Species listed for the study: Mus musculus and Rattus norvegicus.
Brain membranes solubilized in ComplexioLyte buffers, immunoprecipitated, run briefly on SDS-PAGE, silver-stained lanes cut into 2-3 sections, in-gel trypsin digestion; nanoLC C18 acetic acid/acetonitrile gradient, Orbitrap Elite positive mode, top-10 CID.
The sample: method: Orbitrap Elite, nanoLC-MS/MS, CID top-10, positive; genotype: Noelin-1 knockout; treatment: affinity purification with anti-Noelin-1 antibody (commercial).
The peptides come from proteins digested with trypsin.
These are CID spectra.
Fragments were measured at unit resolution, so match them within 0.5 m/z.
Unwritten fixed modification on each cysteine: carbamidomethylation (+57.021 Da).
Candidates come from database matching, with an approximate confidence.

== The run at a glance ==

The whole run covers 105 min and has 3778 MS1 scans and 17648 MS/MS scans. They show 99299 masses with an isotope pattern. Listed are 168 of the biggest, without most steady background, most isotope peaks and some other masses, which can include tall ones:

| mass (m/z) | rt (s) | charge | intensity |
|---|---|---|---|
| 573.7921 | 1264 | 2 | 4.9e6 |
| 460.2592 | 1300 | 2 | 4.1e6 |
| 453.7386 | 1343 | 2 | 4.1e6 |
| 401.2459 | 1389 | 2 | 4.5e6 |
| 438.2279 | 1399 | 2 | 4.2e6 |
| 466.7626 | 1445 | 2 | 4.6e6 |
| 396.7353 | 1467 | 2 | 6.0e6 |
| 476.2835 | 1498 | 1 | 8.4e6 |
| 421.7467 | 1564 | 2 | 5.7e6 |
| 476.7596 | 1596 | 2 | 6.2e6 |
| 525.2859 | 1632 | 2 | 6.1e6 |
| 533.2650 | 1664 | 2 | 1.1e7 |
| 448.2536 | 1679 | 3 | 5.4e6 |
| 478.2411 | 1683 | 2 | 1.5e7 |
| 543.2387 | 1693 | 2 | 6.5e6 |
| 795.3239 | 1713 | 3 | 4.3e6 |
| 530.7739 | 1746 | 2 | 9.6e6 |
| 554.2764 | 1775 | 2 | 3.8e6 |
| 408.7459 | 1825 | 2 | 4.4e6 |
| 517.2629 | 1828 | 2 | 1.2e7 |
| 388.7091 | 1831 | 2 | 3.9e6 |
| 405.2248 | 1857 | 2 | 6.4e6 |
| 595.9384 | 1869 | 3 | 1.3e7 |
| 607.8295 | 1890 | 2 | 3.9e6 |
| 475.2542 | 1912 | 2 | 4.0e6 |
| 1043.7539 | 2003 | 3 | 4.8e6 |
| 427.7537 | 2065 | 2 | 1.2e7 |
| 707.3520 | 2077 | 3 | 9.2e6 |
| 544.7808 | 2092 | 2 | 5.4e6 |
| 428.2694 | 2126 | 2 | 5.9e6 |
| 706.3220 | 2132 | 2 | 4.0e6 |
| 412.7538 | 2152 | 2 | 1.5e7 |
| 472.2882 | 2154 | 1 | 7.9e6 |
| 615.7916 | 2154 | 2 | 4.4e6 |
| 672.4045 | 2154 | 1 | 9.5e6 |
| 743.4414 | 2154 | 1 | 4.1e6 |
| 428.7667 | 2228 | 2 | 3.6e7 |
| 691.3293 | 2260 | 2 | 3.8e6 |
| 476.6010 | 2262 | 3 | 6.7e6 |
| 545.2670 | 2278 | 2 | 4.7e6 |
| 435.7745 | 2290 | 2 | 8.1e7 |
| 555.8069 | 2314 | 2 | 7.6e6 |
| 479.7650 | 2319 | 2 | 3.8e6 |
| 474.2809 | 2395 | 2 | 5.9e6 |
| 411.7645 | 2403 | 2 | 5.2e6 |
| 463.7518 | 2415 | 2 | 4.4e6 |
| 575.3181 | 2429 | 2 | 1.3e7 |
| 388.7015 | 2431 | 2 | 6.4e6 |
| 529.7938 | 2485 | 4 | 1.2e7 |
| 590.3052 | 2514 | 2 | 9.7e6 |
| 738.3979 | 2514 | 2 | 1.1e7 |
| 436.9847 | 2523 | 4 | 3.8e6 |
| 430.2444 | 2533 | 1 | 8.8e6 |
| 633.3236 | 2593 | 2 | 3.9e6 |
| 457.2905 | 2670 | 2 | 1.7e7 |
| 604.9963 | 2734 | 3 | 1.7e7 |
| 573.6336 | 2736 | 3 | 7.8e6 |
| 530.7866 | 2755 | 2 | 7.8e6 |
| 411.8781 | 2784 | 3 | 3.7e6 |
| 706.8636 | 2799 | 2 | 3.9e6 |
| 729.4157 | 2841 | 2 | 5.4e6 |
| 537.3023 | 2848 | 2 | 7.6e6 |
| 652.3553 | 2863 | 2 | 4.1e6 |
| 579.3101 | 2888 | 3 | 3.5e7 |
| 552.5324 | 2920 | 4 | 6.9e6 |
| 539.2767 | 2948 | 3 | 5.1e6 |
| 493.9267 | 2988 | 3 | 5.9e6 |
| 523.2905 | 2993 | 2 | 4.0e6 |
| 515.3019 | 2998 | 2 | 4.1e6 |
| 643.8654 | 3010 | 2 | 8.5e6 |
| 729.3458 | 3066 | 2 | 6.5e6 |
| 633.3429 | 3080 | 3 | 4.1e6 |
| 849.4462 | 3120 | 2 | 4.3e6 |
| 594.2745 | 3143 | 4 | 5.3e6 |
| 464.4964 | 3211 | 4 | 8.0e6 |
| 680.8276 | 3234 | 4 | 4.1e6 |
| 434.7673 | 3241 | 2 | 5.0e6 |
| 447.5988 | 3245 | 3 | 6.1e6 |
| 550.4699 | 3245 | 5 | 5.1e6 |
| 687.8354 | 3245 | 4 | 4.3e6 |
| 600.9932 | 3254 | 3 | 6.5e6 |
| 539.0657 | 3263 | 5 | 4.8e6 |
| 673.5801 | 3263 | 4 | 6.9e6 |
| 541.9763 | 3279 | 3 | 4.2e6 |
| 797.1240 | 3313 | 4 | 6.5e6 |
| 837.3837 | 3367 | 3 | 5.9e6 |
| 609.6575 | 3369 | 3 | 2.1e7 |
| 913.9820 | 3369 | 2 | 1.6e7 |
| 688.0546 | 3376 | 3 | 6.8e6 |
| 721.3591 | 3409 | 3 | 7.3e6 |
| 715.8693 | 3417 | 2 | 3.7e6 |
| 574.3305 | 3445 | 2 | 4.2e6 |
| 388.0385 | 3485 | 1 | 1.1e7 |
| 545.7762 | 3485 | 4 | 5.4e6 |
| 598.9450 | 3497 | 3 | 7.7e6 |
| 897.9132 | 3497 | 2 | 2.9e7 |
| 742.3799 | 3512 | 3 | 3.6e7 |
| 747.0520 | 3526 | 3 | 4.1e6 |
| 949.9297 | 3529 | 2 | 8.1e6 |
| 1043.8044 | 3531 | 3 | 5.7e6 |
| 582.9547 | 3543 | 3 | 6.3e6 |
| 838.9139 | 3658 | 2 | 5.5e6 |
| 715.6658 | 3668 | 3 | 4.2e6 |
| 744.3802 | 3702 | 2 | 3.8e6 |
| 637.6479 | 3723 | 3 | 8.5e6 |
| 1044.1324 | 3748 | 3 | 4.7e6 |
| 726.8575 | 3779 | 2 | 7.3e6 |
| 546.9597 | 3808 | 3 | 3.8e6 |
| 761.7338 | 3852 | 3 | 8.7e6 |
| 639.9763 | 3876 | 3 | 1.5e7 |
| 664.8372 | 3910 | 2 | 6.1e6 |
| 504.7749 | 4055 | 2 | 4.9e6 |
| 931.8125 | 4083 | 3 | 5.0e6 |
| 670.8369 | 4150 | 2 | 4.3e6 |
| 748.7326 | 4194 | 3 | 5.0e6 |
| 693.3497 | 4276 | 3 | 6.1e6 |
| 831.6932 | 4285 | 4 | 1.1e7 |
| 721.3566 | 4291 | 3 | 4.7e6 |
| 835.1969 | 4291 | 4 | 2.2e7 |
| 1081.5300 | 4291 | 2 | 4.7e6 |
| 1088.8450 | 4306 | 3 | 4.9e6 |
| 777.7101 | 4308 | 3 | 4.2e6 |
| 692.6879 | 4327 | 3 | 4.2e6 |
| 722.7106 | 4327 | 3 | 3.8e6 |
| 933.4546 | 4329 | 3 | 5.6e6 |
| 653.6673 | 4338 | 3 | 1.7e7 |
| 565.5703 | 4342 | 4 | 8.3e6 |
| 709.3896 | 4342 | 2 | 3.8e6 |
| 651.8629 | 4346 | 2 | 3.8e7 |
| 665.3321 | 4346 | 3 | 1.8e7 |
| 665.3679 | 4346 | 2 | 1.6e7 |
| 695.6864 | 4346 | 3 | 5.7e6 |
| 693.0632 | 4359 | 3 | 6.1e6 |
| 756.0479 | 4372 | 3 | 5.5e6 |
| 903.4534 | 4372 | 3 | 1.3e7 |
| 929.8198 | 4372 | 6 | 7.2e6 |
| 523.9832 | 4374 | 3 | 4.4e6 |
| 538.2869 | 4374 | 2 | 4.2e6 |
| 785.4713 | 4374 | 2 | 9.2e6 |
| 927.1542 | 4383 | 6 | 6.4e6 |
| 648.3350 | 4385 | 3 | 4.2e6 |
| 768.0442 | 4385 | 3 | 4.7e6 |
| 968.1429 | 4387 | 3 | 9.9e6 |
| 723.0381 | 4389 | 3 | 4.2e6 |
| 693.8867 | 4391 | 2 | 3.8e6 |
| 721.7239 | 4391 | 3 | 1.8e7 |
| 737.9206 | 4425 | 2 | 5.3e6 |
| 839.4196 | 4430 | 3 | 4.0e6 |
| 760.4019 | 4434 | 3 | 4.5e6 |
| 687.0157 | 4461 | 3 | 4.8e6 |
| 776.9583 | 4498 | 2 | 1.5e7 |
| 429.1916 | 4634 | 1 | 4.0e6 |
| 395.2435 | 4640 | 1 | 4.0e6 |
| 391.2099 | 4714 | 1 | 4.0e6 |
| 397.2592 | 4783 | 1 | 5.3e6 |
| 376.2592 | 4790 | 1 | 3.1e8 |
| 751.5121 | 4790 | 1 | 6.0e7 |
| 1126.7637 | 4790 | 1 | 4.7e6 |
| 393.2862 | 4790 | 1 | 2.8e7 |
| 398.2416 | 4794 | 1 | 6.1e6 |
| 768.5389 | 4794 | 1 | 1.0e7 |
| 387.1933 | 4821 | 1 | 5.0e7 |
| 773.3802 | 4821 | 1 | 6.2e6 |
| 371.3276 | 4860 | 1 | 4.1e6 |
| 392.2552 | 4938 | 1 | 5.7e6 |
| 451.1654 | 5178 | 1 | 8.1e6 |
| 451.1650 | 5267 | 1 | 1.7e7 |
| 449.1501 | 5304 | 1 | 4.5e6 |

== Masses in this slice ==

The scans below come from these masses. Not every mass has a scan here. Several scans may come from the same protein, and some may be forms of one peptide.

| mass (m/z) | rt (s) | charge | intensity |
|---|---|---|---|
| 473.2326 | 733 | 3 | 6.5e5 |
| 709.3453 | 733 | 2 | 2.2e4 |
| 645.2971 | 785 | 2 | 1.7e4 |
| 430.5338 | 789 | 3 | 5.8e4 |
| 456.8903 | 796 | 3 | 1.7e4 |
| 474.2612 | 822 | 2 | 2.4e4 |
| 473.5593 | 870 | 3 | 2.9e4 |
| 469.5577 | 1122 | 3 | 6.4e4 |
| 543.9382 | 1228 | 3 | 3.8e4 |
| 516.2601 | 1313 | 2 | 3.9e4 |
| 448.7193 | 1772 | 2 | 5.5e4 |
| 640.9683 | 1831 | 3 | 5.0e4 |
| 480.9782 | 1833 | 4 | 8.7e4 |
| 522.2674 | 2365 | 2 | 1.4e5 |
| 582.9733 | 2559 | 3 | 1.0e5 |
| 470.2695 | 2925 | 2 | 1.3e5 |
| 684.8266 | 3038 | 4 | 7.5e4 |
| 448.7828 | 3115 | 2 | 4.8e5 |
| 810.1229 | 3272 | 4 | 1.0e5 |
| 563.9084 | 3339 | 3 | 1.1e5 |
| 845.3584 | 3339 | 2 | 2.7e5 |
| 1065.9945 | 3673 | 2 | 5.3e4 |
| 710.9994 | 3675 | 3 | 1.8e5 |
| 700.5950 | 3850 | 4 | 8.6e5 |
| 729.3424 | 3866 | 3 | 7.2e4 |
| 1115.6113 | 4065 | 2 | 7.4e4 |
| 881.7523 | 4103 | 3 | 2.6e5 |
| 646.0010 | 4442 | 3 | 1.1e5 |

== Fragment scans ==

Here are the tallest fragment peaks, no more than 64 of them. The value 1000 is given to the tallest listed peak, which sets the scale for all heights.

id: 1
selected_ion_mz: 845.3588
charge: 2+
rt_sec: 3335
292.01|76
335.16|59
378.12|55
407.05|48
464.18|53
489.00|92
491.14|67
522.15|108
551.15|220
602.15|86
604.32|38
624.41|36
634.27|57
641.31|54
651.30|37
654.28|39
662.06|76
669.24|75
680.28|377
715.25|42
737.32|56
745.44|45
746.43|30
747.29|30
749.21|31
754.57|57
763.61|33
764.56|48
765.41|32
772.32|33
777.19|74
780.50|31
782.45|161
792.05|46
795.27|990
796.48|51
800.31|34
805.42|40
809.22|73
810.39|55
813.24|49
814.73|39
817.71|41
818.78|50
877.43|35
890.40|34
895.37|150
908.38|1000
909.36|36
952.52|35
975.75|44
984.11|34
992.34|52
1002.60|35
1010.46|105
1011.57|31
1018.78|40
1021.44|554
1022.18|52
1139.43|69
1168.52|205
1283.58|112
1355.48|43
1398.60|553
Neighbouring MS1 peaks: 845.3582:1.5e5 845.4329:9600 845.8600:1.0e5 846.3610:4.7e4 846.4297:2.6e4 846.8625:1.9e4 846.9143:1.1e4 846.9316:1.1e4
Assignment: YQDDFLLDESECR
Assignment confidence: confident
Labelled peaks: b2 (292.01), y2 (335.16), b3 (407.05), y3 (464.18), b4 (522.15), y4 (551.15), a5 (641.31), b5-H2O (651.30), b5 (669.24), y5 (680.28), y6-H2O (777.19), b6 (782.45), y6 (795.27), b7-H2O (877.43), y7-H2O (890.40), b7 (895.37), y7 (908.38), y7 13C (909.36), b8-H2O (992.34), b8 (1010.46), b8 13C (1011.57), y8 (1021.44), b9 (1139.43), y9 (1168.52), y10 (1283.58), b11 (1355.48), y11 (1398.60)

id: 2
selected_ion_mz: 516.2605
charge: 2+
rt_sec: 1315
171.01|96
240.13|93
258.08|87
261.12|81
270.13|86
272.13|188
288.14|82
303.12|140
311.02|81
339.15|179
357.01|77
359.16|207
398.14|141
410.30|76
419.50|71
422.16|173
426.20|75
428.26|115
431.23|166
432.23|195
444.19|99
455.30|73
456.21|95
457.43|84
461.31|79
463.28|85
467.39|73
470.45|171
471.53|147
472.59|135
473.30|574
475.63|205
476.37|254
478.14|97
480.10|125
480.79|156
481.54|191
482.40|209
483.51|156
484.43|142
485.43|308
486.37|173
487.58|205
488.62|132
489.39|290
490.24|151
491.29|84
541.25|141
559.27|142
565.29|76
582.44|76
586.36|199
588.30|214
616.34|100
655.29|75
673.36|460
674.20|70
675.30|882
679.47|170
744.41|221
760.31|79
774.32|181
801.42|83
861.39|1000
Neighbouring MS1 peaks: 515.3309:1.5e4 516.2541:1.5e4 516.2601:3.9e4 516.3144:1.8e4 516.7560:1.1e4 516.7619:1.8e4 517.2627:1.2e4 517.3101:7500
Assignment: ASEASLNSPR
Assignment confidence: confident
Labelled peaks: b3-H2O (270.13), y2 (272.13), b3 (288.14), b4 or y3 (359.16), b5-H2O or y8-H2O++ (428.26), y4-H2O (455.30), y4-NH3 (456.21), y4 (473.30), y9++ (480.79), b6-H2O (541.25), b6 (559.27), y5 (586.36), y6 (673.36), y6 13C (674.20), y7 (744.41), b8 (760.31)

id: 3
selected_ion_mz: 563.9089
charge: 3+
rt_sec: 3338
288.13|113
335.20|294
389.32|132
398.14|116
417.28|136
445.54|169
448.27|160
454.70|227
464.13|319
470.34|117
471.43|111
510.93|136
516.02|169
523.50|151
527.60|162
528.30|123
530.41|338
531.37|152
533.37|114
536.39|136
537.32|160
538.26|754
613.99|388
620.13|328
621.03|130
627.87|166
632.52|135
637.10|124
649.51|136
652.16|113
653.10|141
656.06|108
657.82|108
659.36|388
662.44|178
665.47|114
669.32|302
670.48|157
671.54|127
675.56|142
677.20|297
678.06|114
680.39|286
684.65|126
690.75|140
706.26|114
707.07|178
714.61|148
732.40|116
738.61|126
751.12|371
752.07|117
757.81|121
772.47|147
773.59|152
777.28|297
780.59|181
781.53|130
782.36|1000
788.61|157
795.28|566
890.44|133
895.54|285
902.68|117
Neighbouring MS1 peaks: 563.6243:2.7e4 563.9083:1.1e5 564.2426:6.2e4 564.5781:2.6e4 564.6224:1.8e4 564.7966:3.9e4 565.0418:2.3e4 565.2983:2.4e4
The same neutral mass as scan 1, in a different charge state and at about the same time. Recurring here: scan 1's b5, b6, b7, y2, y3, y5 and y6.
Assignment: YQDDFLLDESECR
Assignment confidence: confident
Labelled peaks: y2 (335.20), y6++ (398.14), b7++ (448.27), y7++ (454.70), y3 (464.13), b10++ (613.99), b5 (669.32), b5 13C (670.48), y5 (680.39), b6 (782.36), y6 (795.28), b7 (895.54)

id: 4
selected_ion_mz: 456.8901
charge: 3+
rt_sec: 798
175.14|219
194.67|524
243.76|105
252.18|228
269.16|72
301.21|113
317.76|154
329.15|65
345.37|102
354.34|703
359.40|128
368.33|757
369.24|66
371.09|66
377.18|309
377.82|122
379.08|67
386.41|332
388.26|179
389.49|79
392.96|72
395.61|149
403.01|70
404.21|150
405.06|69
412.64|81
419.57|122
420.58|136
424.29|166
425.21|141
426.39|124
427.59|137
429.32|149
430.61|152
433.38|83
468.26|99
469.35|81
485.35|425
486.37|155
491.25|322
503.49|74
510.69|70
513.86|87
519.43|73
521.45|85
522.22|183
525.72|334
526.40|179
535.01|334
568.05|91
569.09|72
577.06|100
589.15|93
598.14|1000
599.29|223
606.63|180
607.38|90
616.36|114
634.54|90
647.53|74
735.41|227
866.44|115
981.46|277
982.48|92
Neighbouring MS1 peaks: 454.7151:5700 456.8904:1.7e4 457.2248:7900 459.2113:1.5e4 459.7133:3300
Assignment: GSRPAEHMN(deam)GRR
Assignment confidence: confident
Labelled peaks: y1 (175.14), y3++ (194.67), b3 (301.21), y5++ (317.76), b7-H2O++ (359.40), b7++ (368.33), y6++ (386.41), y3 (388.26), y4-H2O (485.35), b9++ (491.25), y4 (503.49), b10-H2O++ (510.69), y9++ (535.01), b11++ (598.14), y5-H2O (616.36), y11-H2O++ (647.53), b7 (735.41), b8 (866.44), b9 (981.46), b9 13C (982.48)

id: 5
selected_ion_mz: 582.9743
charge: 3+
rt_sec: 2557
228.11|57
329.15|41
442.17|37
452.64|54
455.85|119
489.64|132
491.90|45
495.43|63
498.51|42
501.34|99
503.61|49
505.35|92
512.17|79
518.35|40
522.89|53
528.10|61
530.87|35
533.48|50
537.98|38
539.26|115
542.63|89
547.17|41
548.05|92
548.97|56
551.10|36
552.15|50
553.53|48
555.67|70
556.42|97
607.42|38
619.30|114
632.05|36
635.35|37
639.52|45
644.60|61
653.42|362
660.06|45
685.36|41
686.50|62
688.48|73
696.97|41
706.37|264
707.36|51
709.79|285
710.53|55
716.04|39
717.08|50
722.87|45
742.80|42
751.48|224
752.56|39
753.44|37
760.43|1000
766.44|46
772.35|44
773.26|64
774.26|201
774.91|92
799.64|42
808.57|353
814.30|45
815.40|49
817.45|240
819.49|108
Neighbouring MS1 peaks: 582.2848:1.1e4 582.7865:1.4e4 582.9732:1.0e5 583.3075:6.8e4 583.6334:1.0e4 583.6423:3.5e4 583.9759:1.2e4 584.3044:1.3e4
Assignment: LNTIGHYEISNGSTIK
Assignment confidence: confident
Labelled peaks: b2 (228.11), b3 (329.15), b4 (442.17), b8-H2O++ (455.85), y5 (505.35), y6 (619.30), y12++ (653.42), y7 (706.37), y7 13C (707.36), y13++ (709.79), y14-H2O++ (751.48), y14++ (760.43), y15-H2O++ (808.57), y15++ (817.45), y8 (819.49)

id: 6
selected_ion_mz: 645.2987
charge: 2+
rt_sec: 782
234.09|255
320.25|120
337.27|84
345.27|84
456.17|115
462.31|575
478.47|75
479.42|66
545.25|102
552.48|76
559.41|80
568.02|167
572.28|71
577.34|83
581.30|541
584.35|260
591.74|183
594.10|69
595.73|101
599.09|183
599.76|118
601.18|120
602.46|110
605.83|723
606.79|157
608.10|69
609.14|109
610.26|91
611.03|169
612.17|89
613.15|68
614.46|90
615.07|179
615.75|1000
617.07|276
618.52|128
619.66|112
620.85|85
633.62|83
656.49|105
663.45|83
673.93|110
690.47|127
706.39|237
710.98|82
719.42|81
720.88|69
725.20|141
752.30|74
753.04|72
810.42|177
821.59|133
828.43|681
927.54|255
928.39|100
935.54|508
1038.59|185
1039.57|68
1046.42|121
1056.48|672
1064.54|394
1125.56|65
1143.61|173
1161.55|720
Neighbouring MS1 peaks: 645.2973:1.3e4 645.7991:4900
Assignment: KPENDEDVESK
Assignment confidence: confident
Labelled peaks: y2 (234.09), b3-H2O (337.27), y3-H2O (345.27), y4 (462.31), y5 (577.34), y10++ (581.30), b5 (584.35), y6 (706.39), b7-H2O (810.42), b7 (828.43), b8 (927.54), b8 13C (928.39), y8 (935.54), b9-H2O (1038.59), b9 (1056.48), y9 (1064.54), b10-H2O (1125.56), b10 (1143.61), y10 (1161.55)

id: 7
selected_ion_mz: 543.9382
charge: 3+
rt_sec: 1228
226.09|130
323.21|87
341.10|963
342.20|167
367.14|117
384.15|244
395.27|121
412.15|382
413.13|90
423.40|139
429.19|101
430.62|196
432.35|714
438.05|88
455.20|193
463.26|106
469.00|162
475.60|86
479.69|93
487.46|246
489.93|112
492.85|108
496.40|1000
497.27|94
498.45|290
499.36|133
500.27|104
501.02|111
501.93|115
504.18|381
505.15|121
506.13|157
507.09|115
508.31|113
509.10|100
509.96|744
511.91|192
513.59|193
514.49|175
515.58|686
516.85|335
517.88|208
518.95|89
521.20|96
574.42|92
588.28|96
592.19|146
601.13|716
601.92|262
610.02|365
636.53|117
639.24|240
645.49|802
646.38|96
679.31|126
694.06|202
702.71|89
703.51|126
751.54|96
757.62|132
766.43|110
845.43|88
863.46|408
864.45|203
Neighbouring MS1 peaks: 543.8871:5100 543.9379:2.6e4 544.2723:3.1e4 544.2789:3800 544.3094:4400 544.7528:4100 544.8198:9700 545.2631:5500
Assignment: (pyro)-QNDAQVKPSSHNPPK
Assignment confidence: confident
Labelled peaks: b2 (226.09), y3-H2O (323.21), b3 (341.10), b4 (412.15), b4 13C (413.13), y8++ (432.35), y4 (455.20), y9++ (496.40), b11++ (588.28), y11++ (610.02), b6 (639.24), y12++ or b12++ (645.49), y6 (679.31), b13++ or y13-H2O++ (694.06), y7 (766.43), y8 (863.46)

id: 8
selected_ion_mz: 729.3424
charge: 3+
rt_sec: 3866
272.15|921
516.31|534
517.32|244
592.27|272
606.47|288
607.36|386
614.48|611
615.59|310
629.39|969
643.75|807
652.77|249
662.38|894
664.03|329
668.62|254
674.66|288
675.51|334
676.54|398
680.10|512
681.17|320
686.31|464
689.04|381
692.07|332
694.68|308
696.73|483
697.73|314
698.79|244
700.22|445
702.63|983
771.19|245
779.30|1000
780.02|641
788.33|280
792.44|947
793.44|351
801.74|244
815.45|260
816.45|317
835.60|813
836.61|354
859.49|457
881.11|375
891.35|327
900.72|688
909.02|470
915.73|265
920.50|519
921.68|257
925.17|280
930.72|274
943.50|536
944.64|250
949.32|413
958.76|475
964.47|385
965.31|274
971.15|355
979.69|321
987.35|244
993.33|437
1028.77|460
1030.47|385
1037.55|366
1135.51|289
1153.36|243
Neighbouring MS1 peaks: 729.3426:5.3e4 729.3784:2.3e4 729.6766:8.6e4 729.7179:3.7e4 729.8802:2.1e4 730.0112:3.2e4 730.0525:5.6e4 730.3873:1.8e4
Assignment: VQDTYLDCGTLQYLEDPR
Assignment confidence: confident
Labelled peaks: y2 (272.15), y4 (516.31), y4 13C (517.32), b5 (607.36), y5 (629.39), y11++ (676.54), b12-H2O++ (689.04), b13++ (779.30), y6 (792.44), y6 13C (793.44), b15++ (900.72), y7 (920.50), y7 13C (921.68), b10-H2O (1135.51)

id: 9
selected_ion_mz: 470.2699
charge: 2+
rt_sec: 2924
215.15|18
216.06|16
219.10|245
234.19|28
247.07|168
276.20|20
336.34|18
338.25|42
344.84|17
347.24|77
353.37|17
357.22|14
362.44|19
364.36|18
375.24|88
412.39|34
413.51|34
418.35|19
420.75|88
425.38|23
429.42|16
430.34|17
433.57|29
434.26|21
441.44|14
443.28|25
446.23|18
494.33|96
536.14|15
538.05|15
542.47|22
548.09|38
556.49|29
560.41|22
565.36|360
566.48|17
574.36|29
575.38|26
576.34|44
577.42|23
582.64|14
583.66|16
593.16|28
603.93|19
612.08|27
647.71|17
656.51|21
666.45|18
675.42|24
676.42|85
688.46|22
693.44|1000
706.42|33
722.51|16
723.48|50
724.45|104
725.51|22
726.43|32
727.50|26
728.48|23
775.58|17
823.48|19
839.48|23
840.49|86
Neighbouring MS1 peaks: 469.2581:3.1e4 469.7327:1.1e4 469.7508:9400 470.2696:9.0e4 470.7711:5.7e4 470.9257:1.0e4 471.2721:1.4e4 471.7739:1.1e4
Assignment: VFQAFLSK
Assignment confidence: confident
Labelled peaks: a2 (219.10), y2 (234.19), b2 (247.07), b3 (375.24), y7++ (420.75), y4 (494.33), y5 (565.36), y5 13C (566.48), b5-NH3 (576.34), b5-NH3 13C (577.42), y6-H2O (675.42), y6-NH3 (676.42), b6-H2O (688.46), y6 (693.44), b6 (706.42), y7 (840.49)

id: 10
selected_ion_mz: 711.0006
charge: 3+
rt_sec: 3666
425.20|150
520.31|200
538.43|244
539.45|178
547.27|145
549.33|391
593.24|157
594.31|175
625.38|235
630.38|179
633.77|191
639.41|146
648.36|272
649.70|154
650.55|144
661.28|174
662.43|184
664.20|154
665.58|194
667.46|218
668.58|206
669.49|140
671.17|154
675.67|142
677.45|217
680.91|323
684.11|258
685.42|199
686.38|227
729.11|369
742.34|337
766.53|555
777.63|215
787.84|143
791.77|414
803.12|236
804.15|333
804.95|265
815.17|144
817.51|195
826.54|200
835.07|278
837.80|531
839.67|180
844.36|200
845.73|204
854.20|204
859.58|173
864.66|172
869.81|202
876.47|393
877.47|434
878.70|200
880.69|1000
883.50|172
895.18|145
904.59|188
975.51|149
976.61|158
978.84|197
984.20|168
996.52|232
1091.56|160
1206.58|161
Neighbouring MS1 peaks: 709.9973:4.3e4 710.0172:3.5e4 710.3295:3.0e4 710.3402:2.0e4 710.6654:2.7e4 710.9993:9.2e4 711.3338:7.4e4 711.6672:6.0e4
Assignment: ESASSSEVTSAVYNAVSEGTR
Assignment confidence: fairly confident
Labelled peaks: y5 (549.33), y6-H2O (630.38), y6 (648.36), b15++ (742.34), b16++ or y15++ (791.77), b17-H2O++ or y16-H2O++ (826.54), y9 (996.52)

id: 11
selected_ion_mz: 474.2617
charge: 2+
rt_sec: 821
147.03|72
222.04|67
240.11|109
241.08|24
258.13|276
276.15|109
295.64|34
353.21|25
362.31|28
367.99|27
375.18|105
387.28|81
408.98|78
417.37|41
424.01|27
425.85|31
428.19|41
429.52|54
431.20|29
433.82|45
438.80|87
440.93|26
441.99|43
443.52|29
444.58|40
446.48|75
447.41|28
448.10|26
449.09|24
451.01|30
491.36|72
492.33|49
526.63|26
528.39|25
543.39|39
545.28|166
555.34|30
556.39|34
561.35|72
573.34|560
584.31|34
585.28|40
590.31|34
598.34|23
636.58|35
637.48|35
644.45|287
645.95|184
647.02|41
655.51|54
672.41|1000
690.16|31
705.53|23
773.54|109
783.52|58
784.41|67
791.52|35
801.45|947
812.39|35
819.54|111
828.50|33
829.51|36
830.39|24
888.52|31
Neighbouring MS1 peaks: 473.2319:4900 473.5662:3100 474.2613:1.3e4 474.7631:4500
Assignment: RTESVVEK
Assignment confidence: confident
Labelled peaks: b2-H2O (240.11), b2 (258.13), y2 (276.15), y3 (375.18), b3 (387.28), y5-H2O (543.39), a5 (545.28), b5-H2O (555.34), b5-NH3 (556.39), y5 (561.35), b5 (573.34), a6 (644.45), b6 (672.41), b7-H2O (783.52), b7-NH3 (784.41), y7 (791.52), b7 (801.45)

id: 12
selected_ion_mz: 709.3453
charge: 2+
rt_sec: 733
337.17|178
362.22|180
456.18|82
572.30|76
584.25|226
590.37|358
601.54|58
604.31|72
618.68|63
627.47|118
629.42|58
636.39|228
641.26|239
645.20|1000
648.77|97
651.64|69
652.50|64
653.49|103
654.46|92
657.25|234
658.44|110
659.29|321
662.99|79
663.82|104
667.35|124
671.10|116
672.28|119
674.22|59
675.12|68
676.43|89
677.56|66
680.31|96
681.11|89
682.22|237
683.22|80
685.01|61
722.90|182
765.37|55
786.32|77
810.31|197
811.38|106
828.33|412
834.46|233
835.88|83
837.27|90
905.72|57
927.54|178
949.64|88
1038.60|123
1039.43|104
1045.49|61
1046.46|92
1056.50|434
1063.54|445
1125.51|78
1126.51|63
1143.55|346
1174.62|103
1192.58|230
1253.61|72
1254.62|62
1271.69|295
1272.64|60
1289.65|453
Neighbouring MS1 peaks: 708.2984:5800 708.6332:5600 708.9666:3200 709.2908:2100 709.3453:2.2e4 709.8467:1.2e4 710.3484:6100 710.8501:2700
Against scan 6, this peptide measures about 128.09 Da heavier. Shared peaks include scan 6's b5, b7, b8, b9 and b10. Moved by the same mass: that scan's y2 to 362.22 (y3 here), y4 to 590.37 (y5 here), y6 to 834.46 (y7 here), y8 to 1063.54 (y9 here), y9 to 1192.58 (y10 here).
Assignment: KPENDEDVESKK
Assignment confidence: confident
Labelled peaks: b3-H2O (337.17), y3 (362.22), b5 (584.25), y5 (590.37), b11++ or y11-H2O++ (636.39), y11++ (645.20), b7-H2O (810.31), b7 (828.33), y7 (834.46), b8 (927.54), y9-H2O (1045.49), y9-NH3 (1046.46), b9 (1056.50), y9 (1063.54), b10-H2O (1125.51), b10 (1143.55), y10 (1192.58), b11-H2O (1253.61), b11 (1271.69), y11 (1289.65)

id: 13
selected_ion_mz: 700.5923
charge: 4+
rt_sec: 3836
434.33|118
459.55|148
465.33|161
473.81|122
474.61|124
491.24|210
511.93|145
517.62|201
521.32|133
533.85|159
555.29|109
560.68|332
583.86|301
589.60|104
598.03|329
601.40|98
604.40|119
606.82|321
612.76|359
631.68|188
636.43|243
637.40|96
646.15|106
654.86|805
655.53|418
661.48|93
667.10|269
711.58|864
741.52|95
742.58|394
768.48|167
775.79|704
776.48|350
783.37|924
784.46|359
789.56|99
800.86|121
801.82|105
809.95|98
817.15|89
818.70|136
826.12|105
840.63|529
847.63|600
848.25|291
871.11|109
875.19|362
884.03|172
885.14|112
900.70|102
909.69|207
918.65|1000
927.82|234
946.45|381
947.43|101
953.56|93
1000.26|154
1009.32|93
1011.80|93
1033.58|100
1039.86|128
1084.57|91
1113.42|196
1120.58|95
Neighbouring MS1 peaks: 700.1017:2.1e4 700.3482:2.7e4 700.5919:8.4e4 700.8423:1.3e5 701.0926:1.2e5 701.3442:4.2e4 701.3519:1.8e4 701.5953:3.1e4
Assignment: RGPLFSHLSAQNIEESSYFDSTWK
Assignment confidence: leaning
Alternative assignments: RGPLFSHLSAQNLEESSYFDSTWK, doubtful
Labelled peaks, assuming the first: y3 (434.33), y4 (521.32), b10++ (533.85), b15+++ or y9++ (560.68), b11++ (598.03), y5 (636.43), y5 13C (637.40), b12++ (654.86), b13++ (711.58), b14++ (775.79), y6 (783.37), y6 13C (784.46), b15++ (840.63), b16++ (884.03), b17-H2O++ (918.65), b17++ (927.82), y7 (946.45), y7 13C (947.43), b18++ (1009.32), y8 (1033.58), y9 (1120.58)

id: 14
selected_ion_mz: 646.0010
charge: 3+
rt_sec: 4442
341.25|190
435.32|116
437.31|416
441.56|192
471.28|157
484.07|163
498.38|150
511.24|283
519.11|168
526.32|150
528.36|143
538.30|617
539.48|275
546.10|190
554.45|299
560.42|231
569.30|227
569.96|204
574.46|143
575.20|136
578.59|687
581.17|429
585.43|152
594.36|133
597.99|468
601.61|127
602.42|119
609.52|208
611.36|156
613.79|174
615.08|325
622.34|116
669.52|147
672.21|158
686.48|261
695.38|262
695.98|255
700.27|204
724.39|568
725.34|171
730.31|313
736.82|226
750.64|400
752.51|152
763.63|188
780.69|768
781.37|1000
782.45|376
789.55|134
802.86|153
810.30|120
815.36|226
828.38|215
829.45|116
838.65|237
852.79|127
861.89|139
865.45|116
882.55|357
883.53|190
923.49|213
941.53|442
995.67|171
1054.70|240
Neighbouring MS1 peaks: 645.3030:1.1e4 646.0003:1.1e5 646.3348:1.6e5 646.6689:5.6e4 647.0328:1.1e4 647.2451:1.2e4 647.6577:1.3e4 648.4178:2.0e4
Assignment: EGATGLEGLLLTGWTFDR
Assignment confidence: confident
Labelled peaks: y3 (437.31), b10++ (471.28), y4 (538.30), y4 13C (539.48), b12++ (578.59), b13-H2O++ (597.99), y10++ (611.36), y5 (724.39), y5 13C (725.34), b15++ (750.64), y6 (781.37), y6 13C (782.45), y14++ (789.55), b9 (828.38), b9 13C (829.45), y7-NH3 (865.45), y7 (882.55), y7 13C (883.53), b10-H2O (923.49), b10 (941.53), y8 (995.67), b11 (1054.70)

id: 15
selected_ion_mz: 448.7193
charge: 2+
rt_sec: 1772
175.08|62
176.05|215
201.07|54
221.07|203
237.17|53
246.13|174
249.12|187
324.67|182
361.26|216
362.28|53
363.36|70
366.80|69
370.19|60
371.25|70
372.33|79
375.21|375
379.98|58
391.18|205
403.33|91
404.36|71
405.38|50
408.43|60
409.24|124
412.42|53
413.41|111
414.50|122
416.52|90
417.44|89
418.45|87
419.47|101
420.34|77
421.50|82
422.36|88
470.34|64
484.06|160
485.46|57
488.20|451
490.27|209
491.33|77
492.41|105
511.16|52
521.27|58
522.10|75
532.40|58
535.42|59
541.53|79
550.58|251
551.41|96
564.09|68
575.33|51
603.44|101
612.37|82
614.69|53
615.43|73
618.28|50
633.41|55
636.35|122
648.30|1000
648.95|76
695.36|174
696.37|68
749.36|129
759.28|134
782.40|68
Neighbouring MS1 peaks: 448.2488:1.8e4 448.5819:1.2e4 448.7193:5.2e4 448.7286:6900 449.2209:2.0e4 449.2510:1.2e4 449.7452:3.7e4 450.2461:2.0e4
Assignment: FTCIEAR
Assignment confidence: confident
Labelled peaks: y1 (175.08), a2 (221.07), y2 (246.13), b2 (249.12), y5++ (324.67), y3 (375.21), b3-H2O (391.18), b3 (409.24), y4-H2O (470.34), y4 (488.20), y5 (648.30), y6 (749.36)

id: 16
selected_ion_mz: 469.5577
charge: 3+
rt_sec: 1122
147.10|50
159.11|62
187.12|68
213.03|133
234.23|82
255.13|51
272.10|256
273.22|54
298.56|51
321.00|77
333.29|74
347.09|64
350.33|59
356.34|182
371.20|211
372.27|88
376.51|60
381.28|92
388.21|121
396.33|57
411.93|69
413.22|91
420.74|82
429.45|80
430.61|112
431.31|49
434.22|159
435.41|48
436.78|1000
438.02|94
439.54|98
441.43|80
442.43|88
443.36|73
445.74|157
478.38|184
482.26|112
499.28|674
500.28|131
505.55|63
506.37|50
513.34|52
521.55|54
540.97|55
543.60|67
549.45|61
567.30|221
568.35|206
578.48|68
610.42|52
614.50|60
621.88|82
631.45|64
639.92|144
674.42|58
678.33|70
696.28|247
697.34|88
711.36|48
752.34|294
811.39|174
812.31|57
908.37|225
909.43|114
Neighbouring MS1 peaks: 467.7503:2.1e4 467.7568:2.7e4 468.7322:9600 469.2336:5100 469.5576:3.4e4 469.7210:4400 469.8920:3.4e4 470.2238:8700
Assignment: RDVKPDEDMSSK
Assignment confidence: confident
Labelled peaks: y1 (147.10), y2 (234.23), b2-NH3 (255.13), b2 (272.10), b6++ (356.34), b3 (371.20), b7++ (420.74), y4-H2O (434.22), y4-H2O 13C (435.41), y8-H2O++ (445.74), b8++ (478.38), b4-NH3 (482.26), b4 (499.28), b4 13C (500.28), y5 (567.30), b11-H2O++ (621.88), y6 (696.28), y6 13C (697.34), b6 (711.36), y7 (811.39), y7 13C (812.31), y8 (908.37), y8 13C (909.43)

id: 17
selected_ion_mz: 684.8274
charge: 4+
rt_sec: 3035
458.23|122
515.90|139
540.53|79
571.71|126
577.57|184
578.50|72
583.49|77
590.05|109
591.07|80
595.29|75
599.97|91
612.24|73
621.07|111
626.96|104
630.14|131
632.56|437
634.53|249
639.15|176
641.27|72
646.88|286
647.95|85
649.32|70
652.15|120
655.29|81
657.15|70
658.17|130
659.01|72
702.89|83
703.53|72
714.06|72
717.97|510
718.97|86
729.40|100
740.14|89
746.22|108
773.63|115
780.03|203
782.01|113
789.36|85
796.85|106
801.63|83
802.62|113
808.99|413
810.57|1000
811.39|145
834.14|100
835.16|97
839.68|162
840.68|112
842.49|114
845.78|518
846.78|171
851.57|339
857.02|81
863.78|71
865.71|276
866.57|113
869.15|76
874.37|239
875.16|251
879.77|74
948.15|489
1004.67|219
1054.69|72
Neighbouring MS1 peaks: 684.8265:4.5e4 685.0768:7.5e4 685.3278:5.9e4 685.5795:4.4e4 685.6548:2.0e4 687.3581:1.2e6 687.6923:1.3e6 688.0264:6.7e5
Assignment: IAQSTEVLFQGQAALDCDHGHPEGR
Assignment confidence: confident
Labelled peaks: y4 (458.23), y15+++ (540.53), y5 (595.29), b6-H2O (612.24), b6 (630.14), y17+++ (632.56), y11++ (646.88), y6 (652.15), y13++ (717.97), b7 (729.40), y14++ (782.01), y7 (789.36), y22+++ (808.99), y15++ (810.57), b8 (842.49), y23+++ (851.57), y16++ (874.37), y17++ (948.15), y18++ (1004.67)

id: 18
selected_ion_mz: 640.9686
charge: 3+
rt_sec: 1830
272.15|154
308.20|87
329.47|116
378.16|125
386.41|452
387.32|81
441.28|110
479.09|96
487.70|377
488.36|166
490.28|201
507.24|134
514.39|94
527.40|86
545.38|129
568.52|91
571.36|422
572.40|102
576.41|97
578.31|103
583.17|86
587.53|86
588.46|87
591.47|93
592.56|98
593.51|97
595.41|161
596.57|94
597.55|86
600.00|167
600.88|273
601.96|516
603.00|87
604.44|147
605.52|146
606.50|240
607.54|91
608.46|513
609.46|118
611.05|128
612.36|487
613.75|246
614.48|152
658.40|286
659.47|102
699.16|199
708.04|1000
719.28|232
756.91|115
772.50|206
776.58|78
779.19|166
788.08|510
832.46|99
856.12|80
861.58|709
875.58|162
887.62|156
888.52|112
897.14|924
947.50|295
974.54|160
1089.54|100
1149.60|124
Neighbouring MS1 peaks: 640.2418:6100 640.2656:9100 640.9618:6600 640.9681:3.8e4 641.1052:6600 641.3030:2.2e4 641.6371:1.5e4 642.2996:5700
Assignment: KAFCPDLDSDNSGKNPR
Assignment confidence: confident
Labelled peaks: y2 (272.15), y3 (386.41), y3 13C (387.32), y9++ (487.70), b4-NH3 (490.28), b4 (507.24), y4 (514.39), y10++ (545.38), y5 (571.36), y5 13C (572.40), y11++ (601.96), b5 (604.44), y6 (658.40), y13++ (708.04), b6 (719.28), y7 (772.50), y14++ (788.08), b7 (832.46), y15++ (861.58), y16++ (897.14), b8 (947.50), y9 (974.54), y10 (1089.54), b10 (1149.60)

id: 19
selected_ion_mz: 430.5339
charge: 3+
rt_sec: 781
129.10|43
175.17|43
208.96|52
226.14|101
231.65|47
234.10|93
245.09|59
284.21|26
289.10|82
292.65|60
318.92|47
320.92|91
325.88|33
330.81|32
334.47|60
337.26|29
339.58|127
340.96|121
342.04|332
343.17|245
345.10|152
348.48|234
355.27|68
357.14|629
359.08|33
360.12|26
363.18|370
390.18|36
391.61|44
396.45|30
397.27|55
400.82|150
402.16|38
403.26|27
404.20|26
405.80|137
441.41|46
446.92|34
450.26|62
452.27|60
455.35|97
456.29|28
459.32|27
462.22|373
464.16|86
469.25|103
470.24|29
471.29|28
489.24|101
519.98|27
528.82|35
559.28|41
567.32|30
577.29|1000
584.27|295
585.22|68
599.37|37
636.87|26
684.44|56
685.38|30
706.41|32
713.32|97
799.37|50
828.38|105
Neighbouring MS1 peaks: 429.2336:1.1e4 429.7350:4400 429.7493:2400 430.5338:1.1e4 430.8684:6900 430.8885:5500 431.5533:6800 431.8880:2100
Same neutral mass as scan 6, at another charge and at about the same time. The peaks in common include scan 6's b5, b7, y2, y4, y5 and y6.
Assignment: KPENDEDVESK
Assignment confidence: confident
Labelled peaks: y1-H2O (129.10), b2 (226.14), y2 (234.10), y5++ (289.10), b5++ (292.65), b3 (355.27), b6++ (357.14), y3 (363.18), b7-H2O++ (405.80), b4-NH3 (452.27), b8-H2O++ (455.35), y4 (462.22), b8++ (464.16), b4 (469.25), b4 13C (470.24), b9++ (528.82), y5-H2O (559.28), y5 (577.29), b5 (584.27), b5 13C (585.22), y6 (706.41), b6 (713.32), b7 (828.38)

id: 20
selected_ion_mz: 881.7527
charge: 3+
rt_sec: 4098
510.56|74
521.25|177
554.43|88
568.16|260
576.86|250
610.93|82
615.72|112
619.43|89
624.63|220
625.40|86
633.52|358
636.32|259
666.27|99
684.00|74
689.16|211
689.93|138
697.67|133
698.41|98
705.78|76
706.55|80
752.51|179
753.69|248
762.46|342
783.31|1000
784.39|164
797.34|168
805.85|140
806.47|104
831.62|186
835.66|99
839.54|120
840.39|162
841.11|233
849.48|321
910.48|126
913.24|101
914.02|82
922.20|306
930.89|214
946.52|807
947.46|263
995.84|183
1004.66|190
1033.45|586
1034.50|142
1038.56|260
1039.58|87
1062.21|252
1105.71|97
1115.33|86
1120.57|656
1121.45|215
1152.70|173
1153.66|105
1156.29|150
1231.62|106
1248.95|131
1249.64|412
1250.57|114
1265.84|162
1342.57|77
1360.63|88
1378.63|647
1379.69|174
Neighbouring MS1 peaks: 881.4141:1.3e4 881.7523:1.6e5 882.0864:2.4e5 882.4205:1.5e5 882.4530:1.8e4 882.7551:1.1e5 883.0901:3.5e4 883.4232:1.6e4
Assignment: GPLFSHLSAQNIEESSYFDSTWK
Assignment confidence: leaning
Alternative assignments: GPLFSHLSAQNLEESSYFDSTWK, doubtful
Labelled peaks, assuming the first: y4 (521.25), b11++ (576.86), b12++ (633.52), y5 (636.32), b7 (752.51), b14++ (762.46), y6 (783.31), y6 13C (784.39), b15++ (805.85), b8 (839.54), b16-H2O++ (840.39), b16++ (849.48), b9 (910.48), b17-H2O++ (922.20), b17++ (930.89), y7 or y16++ (946.52), b18++ (1004.66), y8 (1033.45), y8 13C (1034.50), b10 (1038.56), b10 13C (1039.58), b19++ (1062.21), b20++ (1105.71), y19++ (1115.33), y9 (1120.57), y9 13C (1121.45), b11 (1152.70), b11 13C (1153.66), b21++ (1156.29), y10 (1249.64), y10 13C (1250.57), b12 (1265.84), y11-H2O (1360.63), y11 (1378.63), y11 13C (1379.69)

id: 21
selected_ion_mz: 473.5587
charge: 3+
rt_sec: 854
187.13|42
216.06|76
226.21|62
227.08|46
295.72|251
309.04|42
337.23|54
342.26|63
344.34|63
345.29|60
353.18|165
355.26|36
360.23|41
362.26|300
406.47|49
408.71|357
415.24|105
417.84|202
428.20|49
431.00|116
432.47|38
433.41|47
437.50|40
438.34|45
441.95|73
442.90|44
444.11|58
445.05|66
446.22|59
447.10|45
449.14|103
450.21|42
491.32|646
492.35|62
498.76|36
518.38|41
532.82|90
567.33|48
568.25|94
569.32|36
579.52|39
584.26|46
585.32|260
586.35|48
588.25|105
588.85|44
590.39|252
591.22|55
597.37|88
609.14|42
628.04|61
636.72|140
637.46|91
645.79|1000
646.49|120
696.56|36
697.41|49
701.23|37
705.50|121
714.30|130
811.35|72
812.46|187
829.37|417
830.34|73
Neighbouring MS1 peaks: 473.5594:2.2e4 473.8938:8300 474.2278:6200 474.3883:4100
Against scan 19, the neutral mass is about 129.07 Da heavier. Shared peaks include that scan's b2 and b3. Moved by the same mass, divided by the ion's charge: scan 19's y5++ to 353.18 (y6++ here).
Assignment: KPEN(deam)DEDVESKK
Assignment confidence: fairly confident
Labelled peaks: b2 (226.21), y5++ (295.72), b3-H2O (337.23), y6++ (353.18), b3 (355.26), y3 (362.26), y7-H2O++ (408.71), b7++ (415.24), y7++ (417.84), y11+++ (431.00), y4 (491.32), y4 13C (492.35), y9++ (532.82), b5-NH3 (568.25), b5-NH3 13C (569.32), b5 (585.32), b5 13C (586.35), y10-H2O++ (588.25), y5 (590.39), y5 13C (591.22), y10++ (597.37), b11++ or y11-H2O++ (636.72), y11++ (645.79), y6 (705.50), b6 (714.30), b7-H2O (811.35), b7 (829.37), b7 13C (830.34)

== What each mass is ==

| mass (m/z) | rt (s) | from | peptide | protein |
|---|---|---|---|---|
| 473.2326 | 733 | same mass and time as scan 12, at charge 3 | KPENDEDVESKK | Slc39a6 |
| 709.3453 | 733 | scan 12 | KPENDEDVESKK | Slc39a6 |
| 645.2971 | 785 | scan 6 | KPENDEDVESK | Slc39a6 |
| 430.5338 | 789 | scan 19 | KPENDEDVESK | Slc39a6 |
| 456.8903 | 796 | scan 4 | GSRPAEHMN(deam)GRR | Slc39a6 |
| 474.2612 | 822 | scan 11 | RTESVVEK | Plxnc1 (or a close relative) |
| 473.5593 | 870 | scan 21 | KPEN(deam)DEDVESKK | Slc39a6 |
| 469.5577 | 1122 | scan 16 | RDVKPDEDMSSK | Skt |
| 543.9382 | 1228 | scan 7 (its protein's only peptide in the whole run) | (pyro)-QNDAQVKPSSHNPPK | Uhrf2 (rests on one peptide) |
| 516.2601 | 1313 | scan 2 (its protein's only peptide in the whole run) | ASEASLNSPR | Tenm1 (rests on one peptide) |
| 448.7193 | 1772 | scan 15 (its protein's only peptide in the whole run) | FTCIEAR | Glra1 (rests on one peptide) |
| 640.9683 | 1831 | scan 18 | KAFCPDLDSDNSGKNPR | Slc39a6 |
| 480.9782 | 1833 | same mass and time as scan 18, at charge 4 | KAFCPDLDSDNSGKNPR | Slc39a6 |
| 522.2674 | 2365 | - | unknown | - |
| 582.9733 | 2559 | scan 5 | LNTIGHYEISNGSTIK | Plxnc1 |
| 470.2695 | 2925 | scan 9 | VFQAFLSK | Plxnc1 |
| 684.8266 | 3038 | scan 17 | IAQSTEVLFQGQAALDCDHGHPEGR | Plxnc1 |
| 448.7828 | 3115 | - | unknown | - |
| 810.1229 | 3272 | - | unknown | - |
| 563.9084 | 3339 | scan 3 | YQDDFLLDESECR | Dclk1 |
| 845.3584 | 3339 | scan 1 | YQDDFLLDESECR | Dclk1 |
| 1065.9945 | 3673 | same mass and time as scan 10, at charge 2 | ESASSSEVTSAVYNAVSEGTR | Slc39a6 |
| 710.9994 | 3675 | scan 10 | ESASSSEVTSAVYNAVSEGTR | Slc39a6 |
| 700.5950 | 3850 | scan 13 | RGPLFSHLSAQNIEESSYFDSTWK (I or L uncertain) | Slc39a6 |
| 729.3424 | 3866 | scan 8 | VQDTYLDCGTLQYLEDPR | Plxnc1 |
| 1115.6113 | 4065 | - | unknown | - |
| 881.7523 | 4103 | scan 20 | GPLFSHLSAQNIEESSYFDSTWK (I or L uncertain) | Slc39a6 |
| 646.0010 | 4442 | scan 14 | EGATGLEGLLLTGWTFDR | Plxnc1 |

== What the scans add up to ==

- Scans 4, 6, 10, 12, 13, 18, 19, 20 and 21: 7 peptides of Zinc transporter ZIP6 (Slc39a6, Q8C145). These scans cover residues 150-166, 172-183, 187-207, 410-433 and 467-478 of its 765 residues.
- Scans 5, 8, 9, 11, 14 and 17: 6 peptides of Plexin-C1 (Plxnc1, Q9QZC2). These scans cover residues 114-131, 267-291, 834-851, 1134-1141, 1243-1250 and 1292-1307 of its 1574 residues. 1 of the peptides could also come from a close relative.